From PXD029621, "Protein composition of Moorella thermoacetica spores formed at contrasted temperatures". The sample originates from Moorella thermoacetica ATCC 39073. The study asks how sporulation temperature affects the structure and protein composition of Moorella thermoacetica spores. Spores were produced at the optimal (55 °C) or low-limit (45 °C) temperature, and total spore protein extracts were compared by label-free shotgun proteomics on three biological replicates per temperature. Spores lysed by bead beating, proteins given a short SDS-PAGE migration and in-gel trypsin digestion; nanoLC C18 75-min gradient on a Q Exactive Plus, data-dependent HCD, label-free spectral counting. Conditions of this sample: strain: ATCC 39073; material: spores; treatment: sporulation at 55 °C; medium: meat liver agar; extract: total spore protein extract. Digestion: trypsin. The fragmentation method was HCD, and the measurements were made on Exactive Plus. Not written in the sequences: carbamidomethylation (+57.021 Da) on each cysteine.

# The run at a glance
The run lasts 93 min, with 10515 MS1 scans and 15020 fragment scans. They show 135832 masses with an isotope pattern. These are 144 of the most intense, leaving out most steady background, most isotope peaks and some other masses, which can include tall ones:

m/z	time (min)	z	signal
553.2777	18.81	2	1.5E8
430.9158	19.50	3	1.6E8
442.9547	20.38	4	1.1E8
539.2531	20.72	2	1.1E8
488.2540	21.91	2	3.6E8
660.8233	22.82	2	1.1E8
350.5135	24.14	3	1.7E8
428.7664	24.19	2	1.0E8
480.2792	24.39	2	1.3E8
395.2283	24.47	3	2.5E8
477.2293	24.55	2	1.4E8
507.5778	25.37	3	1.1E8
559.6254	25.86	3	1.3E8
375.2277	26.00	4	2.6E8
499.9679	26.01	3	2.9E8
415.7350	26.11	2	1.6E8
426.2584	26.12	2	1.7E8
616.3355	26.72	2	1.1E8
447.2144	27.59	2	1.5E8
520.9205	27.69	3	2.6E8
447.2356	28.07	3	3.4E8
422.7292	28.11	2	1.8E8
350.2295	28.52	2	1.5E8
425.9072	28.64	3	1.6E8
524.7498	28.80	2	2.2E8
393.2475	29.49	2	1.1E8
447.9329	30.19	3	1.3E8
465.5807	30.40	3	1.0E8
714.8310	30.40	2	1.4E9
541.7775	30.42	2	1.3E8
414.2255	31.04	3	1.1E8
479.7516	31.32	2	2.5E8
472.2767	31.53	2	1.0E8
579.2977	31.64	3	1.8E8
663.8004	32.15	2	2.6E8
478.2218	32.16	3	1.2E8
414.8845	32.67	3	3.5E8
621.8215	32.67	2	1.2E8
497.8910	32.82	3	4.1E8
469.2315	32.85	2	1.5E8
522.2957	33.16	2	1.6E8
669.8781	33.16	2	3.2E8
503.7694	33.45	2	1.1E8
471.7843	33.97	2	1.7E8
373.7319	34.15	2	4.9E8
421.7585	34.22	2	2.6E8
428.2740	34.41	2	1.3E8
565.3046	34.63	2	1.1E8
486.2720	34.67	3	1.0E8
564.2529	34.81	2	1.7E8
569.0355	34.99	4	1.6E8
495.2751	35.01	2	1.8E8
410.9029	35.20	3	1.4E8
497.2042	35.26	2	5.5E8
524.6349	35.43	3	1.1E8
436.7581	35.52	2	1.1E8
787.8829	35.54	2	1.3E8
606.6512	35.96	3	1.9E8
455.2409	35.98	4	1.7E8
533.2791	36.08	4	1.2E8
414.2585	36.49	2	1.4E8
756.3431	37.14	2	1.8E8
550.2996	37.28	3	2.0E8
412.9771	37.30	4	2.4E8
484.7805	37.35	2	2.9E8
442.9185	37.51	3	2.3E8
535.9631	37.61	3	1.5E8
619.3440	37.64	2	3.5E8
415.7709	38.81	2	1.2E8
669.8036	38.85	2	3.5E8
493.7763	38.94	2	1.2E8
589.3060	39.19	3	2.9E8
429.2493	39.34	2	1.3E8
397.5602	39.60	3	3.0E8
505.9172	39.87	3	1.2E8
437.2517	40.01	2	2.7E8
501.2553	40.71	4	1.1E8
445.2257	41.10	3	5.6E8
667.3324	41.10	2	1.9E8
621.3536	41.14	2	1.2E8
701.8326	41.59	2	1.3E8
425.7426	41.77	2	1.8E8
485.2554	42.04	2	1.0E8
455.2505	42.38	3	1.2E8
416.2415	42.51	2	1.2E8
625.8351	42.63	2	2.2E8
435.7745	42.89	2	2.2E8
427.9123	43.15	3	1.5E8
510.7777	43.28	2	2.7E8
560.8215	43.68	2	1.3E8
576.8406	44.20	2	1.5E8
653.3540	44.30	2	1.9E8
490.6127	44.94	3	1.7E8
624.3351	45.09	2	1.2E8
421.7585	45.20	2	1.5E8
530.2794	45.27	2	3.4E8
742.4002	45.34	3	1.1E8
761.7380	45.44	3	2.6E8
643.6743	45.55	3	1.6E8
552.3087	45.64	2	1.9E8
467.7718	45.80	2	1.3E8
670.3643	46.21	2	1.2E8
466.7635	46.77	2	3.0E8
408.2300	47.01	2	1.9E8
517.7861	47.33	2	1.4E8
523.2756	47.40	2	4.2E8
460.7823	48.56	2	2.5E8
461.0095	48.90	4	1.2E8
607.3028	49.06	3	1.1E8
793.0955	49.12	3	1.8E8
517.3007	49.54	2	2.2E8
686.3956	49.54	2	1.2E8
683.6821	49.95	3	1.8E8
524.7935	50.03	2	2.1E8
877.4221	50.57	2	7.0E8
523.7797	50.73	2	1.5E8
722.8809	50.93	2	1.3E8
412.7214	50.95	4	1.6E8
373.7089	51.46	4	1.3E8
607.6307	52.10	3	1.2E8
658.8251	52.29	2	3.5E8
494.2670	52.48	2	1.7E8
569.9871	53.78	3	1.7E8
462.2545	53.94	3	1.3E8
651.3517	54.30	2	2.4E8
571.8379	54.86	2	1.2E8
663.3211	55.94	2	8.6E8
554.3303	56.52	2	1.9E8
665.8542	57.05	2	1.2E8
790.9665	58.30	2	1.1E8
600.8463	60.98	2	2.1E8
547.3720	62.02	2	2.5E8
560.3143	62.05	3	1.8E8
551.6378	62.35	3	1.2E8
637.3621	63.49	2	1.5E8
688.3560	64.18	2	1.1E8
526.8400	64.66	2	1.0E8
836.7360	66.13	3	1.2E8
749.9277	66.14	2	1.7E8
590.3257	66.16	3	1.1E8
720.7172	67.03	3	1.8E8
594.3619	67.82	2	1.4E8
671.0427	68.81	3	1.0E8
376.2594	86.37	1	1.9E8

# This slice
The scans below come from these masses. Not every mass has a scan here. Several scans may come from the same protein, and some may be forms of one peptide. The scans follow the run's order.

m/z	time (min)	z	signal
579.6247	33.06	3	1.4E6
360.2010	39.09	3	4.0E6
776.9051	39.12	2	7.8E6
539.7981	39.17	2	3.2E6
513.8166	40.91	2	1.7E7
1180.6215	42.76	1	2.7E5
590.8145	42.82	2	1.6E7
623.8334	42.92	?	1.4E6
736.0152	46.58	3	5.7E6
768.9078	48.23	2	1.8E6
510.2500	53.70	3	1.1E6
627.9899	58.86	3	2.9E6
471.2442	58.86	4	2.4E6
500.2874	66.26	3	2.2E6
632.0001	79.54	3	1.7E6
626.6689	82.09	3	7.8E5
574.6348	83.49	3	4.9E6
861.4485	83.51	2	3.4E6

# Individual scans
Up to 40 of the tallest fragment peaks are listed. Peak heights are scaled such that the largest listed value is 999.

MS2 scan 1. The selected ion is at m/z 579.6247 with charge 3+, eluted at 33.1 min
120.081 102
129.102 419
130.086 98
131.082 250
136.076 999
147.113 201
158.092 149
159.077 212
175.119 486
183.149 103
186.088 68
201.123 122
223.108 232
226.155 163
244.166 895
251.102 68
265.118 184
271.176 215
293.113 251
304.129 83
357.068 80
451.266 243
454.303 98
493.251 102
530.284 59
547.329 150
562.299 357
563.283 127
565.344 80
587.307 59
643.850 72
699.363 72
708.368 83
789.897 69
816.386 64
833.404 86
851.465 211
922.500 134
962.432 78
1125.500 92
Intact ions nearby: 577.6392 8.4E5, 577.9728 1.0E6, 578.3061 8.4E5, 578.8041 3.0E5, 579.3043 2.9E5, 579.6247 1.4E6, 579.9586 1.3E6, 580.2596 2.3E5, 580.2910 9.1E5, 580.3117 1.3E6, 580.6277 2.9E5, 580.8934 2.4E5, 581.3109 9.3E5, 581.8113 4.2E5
Suggested sequence: NAFTHEAGIHQDGVLK, 0.60
Ion assignments:
147.113,y1+
186.088,b2+
129.102,y1-H2O+
130.086,y1-NH3+
158.092,a2+
120.081,imm F

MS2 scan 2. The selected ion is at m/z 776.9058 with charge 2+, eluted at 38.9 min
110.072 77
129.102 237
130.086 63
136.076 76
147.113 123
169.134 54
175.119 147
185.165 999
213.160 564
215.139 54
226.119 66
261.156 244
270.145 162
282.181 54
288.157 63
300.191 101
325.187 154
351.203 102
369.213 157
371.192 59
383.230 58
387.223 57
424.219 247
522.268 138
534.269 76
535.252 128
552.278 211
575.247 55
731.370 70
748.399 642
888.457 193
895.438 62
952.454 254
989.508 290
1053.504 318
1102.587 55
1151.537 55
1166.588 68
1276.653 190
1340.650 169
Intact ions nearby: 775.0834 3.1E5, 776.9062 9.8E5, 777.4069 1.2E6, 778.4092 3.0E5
Suggested sequence: LVSSLTGM(+15.99)PVQYNK, 0.99
Ion assignments:
147.113,y1+
261.156,y2+
424.219,y3+
552.278,y4+
748.399,y6+
895.438,y7+
952.454,y8+
1053.504,y9+
1166.588,y10+
1340.650,y12+
213.160,b2+
300.191,b3+
387.223,b4+
129.102,y1-H2O+
130.086,y1-NH3+
534.269,y4-H2O+
535.252,y4-NH3+
731.370,y6-NH3+
888.457,y8-CH4SO+
989.508,y9-CH4SO+
1102.587,y10-CH4SO+
1276.653,y12-CH4SO+
282.181,b3-H2O+
369.213,b4-H2O+
185.165,a2+
215.139,internal-LT
270.145,internal-SSL-H2O
288.157,internal-SSL
325.187,internal-PVQ
136.076,imm Y

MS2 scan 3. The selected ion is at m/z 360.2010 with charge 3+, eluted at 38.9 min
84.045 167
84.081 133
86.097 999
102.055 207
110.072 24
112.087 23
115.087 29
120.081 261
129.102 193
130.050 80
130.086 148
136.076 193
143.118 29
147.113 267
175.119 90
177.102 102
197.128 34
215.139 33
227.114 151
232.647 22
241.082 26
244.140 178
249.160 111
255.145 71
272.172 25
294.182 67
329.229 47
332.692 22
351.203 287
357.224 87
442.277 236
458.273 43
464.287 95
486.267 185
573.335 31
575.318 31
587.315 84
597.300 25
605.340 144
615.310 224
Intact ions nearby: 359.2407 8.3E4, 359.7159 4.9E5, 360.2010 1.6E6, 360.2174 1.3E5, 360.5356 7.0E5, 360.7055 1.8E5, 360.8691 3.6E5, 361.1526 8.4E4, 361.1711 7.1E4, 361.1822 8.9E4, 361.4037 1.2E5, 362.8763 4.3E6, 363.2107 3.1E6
Suggested sequence: SRLEELGFK, 0.99
Ion assignments:
147.113,y1+
294.182,y2+
351.203,y3+
464.287,y4+
232.647,y4++
244.140,b2+
357.224,b3+
486.267,b4+
615.310,b5+
129.102,y1-H2O+
130.086,y1-NH3+
575.318,y5-H2O+
227.114,b2-NH3+
597.300,b5-H2O+
329.229,a3+
458.273,a4+
587.315,a5+
84.045,imm E-H2O
84.081,imm K-NH3
86.097,imm L/I
102.055,imm E
112.087,imm R-NH3
120.081,imm F

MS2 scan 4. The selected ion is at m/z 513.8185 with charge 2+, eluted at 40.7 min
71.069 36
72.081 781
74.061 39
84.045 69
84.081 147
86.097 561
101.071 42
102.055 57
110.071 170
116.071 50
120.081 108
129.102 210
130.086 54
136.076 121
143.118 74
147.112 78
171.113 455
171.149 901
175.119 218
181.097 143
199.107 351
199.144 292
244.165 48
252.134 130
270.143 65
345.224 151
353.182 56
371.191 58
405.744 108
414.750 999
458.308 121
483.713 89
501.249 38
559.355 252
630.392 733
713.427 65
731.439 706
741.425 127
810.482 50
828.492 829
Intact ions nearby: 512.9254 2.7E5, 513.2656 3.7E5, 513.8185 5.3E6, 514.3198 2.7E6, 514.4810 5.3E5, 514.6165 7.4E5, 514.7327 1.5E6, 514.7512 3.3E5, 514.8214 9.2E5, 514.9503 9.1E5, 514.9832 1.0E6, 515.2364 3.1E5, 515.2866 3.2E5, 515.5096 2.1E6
Suggested sequence: VVPTATIGIR, 0.99
Ion assignments:
175.119,y1+
345.224,y3+
458.308,y4+
559.355,y5+
630.392,y6+
731.439,y7+
828.492,y8+
414.750,y8++
199.144,b2+
713.427,y7-H2O+
810.482,y8-H2O+
405.744,y8-H2O++
171.149,a2+
143.118,internal-IG-CO
171.113,internal-IG
181.097,internal-PT-H2O
199.107,internal-PT
252.134,internal-PTA-H2O
270.143,internal-PTA
371.191,internal-PTAT
72.081,imm V
74.061,imm T
86.097,imm L/I

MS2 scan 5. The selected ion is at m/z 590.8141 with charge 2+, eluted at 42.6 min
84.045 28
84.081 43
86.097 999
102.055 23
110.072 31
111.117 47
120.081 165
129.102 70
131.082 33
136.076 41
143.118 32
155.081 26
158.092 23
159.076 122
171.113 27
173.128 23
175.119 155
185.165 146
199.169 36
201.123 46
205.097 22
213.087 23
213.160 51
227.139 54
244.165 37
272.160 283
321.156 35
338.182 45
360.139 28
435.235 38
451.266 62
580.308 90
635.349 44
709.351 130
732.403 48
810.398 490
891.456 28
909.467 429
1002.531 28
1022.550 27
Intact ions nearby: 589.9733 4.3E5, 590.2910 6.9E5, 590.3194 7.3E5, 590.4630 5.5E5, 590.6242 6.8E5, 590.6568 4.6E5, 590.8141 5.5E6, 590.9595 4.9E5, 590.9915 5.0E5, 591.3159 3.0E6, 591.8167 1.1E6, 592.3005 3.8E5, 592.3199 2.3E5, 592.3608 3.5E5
Suggested sequence: TGIVTEEIYR, 0.99
Ion assignments:
175.119,y1+
338.182,y2+
451.266,y3+
580.308,y4+
709.351,y5+
810.398,y6+
909.467,y7+
1022.550,y8+
159.076,b2+
272.160,b3+
158.092,y1-NH3+
321.156,y2-NH3+
891.456,y7-H2O+
131.082,a2+
244.165,a3+
143.118,internal-GI-CO
171.113,internal-GI
173.128,internal-VT-CO
185.165,internal-IV-CO
201.123,internal-VT
213.160,internal-IV
360.139,internal-TEE
84.045,imm E-H2O
86.097,imm L/I
102.055,imm E
136.076,imm Y

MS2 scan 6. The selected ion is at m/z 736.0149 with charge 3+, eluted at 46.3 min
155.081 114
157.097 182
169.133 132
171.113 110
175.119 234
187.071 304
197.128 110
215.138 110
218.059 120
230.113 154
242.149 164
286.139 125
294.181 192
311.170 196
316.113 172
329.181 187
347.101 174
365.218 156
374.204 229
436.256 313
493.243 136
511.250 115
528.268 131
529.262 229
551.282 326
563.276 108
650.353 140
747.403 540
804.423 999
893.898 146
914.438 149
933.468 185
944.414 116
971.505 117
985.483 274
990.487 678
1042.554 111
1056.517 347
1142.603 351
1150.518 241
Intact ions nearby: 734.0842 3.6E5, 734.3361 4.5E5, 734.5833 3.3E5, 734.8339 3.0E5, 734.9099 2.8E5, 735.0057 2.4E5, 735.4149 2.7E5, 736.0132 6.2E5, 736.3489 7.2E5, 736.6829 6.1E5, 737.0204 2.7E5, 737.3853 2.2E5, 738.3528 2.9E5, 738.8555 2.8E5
Suggested sequence: VGEELKEEAACGEGPVDAAFK, 0.99
Ion assignments:
294.181,y2+
365.218,y3+
436.256,y4+
551.282,y5+
650.353,y6+
747.403,y7+
374.204,y7++
804.423,y8+
933.468,y9+
990.487,y10+
1150.518,y11+
157.097,b2+
286.139,b3+
528.268,b5+
914.438,b8+
985.483,b9+
493.243,b9++
1056.517,b10+
155.081,internal-GP
169.133,internal-PV-CO
187.071,internal-GE
197.128,internal-PV
218.059,internal-CG
316.113,internal-GEE
347.101,internal-CGE

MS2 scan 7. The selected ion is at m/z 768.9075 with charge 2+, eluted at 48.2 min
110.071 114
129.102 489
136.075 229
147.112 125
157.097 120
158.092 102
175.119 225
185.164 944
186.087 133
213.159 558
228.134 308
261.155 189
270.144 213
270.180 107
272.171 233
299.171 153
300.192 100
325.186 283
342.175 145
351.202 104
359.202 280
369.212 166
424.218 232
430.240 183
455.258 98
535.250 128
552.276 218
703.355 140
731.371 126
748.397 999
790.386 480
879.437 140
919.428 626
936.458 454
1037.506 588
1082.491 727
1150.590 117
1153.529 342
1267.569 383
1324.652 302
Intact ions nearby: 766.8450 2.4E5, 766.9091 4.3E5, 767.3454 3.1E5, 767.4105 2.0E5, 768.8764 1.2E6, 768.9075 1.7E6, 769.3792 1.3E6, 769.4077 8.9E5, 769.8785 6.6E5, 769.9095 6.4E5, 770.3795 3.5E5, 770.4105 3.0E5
Compared with scan 2, this peptide measures about 16.00 Da lighter. Shared peaks include scan 2's b2+, b3+, y1+, y2+, y3+, y4+ and y6+. Moved by the same mass: that scan's y7+ to 879.437, y8+ to 936.458, y9+ to 1037.506, y10+ to 1150.590, y12+ to 1324.652.
Suggested sequence: LVSSLTGMPVQYNK, 0.99
Ion assignments:
147.112,y1+
261.155,y2+
424.218,y3+
552.276,y4+
748.397,y6+
879.437,y7+
936.458,y8+
1037.506,y9+
1150.590,y10+
1324.652,y12+
213.159,b2+
300.192,b3+
129.102,y1-H2O+
535.250,y4-NH3+
731.371,y6-NH3+
919.428,y8-NH3+
703.355,y13-H2O++
369.212,b4-H2O+
185.164,a2+
228.134,internal-VQ
325.186,internal-PVQ
136.075,imm Y
Probable second peptide in the scan: GVINAYESCIASPR [z=2] - b2+ 157.097, y1+ 175.119, b3+ 270.180, y2+ 272.171, y3+ 359.202, y4+ 430.240, b5+ 455.258, y7+ 790.386, y9+ 1082.491, y10+ 1153.529, y11+ 1267.569

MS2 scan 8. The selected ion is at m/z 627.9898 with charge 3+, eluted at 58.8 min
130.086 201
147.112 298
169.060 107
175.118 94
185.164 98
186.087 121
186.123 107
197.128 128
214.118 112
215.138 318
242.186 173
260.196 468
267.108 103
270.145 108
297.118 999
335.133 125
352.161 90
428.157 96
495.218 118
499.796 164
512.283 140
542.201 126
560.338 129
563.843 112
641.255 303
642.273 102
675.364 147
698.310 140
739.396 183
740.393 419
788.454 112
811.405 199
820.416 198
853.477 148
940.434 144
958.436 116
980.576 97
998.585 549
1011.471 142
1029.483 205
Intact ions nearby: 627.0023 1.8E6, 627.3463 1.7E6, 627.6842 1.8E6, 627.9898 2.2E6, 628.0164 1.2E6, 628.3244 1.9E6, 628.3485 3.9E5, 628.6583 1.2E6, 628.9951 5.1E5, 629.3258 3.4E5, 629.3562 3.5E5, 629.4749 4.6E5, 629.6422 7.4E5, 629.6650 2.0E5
Suggested sequence: EISDRDLEAIVEHEVK, 0.90
Ion assignments:
147.112,y1+
512.283,y4+
740.393,y6+
853.477,y7+
820.416,y14++
1029.483,b9+
130.086,y1-NH3+
698.310,b6-H2O+
940.434,b8-H2O+
1011.471,b9-H2O+
215.138,a2+
495.218,internal-VEHE

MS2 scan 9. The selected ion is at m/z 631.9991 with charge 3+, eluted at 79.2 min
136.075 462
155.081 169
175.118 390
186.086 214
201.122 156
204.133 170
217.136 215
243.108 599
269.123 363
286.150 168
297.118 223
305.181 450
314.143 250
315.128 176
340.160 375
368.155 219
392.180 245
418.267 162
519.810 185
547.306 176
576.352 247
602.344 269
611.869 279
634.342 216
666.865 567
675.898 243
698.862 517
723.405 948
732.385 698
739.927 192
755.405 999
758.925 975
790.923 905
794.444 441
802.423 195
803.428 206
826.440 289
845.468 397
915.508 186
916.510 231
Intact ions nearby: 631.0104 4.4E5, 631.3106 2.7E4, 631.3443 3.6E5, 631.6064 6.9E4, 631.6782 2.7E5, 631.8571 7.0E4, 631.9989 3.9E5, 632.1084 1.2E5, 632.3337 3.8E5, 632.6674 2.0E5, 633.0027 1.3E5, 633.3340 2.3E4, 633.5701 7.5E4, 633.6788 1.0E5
Suggested sequence: AGNAALEEVIM(+15.99)ALYTRR, 0.90
Ion assignments:
175.118,y1+
634.342,y10++
698.862,y11++
755.405,y12++
790.923,y13++
826.440,y14++
243.108,b3+
314.143,b4+
602.344,y10-CH4SO++
666.865,y11-CH4SO++
723.405,y12-CH4SO++
758.925,y13-CH4SO++
794.444,y14-CH4SO++
297.118,b4-NH3+
368.155,b5-NH3+
286.150,a4+
136.075,imm Y

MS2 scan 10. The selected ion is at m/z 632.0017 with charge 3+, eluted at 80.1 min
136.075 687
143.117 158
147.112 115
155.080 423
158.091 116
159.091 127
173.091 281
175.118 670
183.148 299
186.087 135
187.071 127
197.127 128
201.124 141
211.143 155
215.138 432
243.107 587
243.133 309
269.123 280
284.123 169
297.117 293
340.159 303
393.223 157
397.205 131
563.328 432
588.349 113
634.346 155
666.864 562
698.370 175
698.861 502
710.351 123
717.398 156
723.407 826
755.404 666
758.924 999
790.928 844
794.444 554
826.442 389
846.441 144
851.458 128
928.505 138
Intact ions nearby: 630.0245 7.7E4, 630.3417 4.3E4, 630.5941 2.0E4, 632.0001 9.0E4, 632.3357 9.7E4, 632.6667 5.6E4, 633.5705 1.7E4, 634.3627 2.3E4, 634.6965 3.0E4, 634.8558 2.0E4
The same precursor as scan 9. The peaks in common include that scan's b3+, y1+, y10++, y11++, y12++, y13++ and y14++.
Suggested sequence: AGNAALEEVIM(+15.99)ALYTRR, 0.90
Ion assignments:
175.118,y1+
634.346,y10++
698.861,y11++
755.404,y12++
790.928,y13++
826.442,y14++
243.107,b3+
158.091,y1-NH3+
666.864,y11-CH4SO++
723.407,y12-CH4SO++
758.924,y13-CH4SO++
794.444,y14-CH4SO++
297.117,b4-NH3+
136.075,imm Y

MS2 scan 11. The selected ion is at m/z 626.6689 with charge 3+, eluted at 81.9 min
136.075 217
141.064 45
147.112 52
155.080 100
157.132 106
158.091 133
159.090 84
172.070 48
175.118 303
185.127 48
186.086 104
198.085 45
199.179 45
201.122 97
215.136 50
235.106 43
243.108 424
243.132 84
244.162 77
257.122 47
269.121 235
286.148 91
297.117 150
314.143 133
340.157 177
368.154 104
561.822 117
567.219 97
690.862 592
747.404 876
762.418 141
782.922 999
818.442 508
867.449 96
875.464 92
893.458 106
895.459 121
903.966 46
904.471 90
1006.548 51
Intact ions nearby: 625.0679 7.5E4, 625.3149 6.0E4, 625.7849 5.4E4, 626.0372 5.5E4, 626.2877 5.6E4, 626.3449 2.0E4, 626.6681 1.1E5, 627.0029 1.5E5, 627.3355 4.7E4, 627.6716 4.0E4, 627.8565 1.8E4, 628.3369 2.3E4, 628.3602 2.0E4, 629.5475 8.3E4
Against scan 9, this peptide measures about 15.99 Da lighter. Recurring here: scan 9's b3+, b4+ and y1+. Moved by the same mass, divided by the ion's charge: scan 9's y11++ to 690.862, y12++ to 747.404, y13++ to 782.922, y14++ to 818.442.
Suggested sequence: AGNAALEEVIMALYTRR, 0.99
Ion assignments:
175.118,y1+
561.822,y9++
690.862,y11++
747.404,y12++
782.922,y13++
818.442,y14++
875.464,y15++
903.966,y16++
243.108,b3+
314.143,b4+
158.091,y1-NH3+
762.418,y6-NH3+
893.458,y7-NH3+
1006.548,y8-NH3+
895.459,y16-NH3++
297.117,b4-NH3+
368.154,b5-NH3+
286.148,a4+
157.132,internal-AL-CO
172.070,internal-GN
185.127,internal-AL
186.086,internal-NA
215.136,internal-LE-CO
243.132,internal-LE
257.122,internal-NAA
136.075,imm Y
904.471,y16++ isotope

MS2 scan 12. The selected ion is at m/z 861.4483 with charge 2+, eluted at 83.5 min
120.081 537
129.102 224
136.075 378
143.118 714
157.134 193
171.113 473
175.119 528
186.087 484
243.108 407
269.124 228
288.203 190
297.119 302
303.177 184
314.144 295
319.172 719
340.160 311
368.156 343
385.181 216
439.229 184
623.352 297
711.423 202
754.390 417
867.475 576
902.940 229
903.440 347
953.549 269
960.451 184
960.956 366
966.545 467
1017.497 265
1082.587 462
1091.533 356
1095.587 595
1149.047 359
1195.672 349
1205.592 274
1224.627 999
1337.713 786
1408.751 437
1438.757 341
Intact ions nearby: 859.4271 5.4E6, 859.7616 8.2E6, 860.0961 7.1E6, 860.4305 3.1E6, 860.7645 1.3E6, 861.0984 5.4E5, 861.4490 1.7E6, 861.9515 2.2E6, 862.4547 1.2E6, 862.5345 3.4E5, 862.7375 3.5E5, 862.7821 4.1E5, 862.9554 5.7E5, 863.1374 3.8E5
Compared with scan 11, the neutral mass is about 156.10 Da lighter. The peaks in common include that scan's b3+, b4+ and y1+.
Suggested sequence: AGNAALEEVIMALYTR, 0.99
Ion assignments:
175.119,y1+
439.229,y3+
623.352,y5+
754.390,y6+
867.475,y7+
966.545,y8+
1095.587,y9+
1224.627,y10+
1337.713,y11+
1408.751,y12+
243.108,b3+
314.144,b4+
385.181,b5+
297.119,b4-NH3+
368.156,b5-NH3+
186.087,internal-NA
136.075,imm Y

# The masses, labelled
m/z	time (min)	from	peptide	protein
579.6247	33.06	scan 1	NAFTHEAGIHQDGVLK (uncertain)	leuA, if the peptide is right
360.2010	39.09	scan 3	SRLEELGFK	leuA
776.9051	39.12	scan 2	LVSSLTGM(+15.99)PVQYNK	leuA
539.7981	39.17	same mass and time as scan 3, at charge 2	SRLEELGFK	leuA
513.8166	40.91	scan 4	VVPTATIGIR	leuA
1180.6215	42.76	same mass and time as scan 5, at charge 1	TGIVTEEIYR	leuA
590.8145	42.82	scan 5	TGIVTEEIYR	leuA
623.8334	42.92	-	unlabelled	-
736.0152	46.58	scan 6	VGEELKEEAACGEGPVDAAFK	leuA
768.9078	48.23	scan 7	LVSSLTGMPVQYNK	leuA
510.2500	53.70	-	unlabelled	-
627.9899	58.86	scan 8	EISDRDLEAIVEHEVK	leuA
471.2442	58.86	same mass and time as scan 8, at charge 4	EISDRDLEAIVEHEVK	leuA
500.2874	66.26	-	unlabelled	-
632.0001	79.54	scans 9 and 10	AGNAALEEVIM(+15.99)ALYTRR	leuA
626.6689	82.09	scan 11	AGNAALEEVIMALYTRR	leuA
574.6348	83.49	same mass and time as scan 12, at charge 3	AGNAALEEVIMALYTR	leuA
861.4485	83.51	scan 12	AGNAALEEVIMALYTR	leuA

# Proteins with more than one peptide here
- Scans 2, 3, 4, 5, 6, 7, 8, 9, 10, 11 and 12: 8 peptides of 2-isopropylmalate synthase (leuA, Q2RG97). These scans cover residues 239-255, 262-271, 275-288, 342-350, 372-387 and 406-436 of its 517 residues. Scan 1 may belong here too.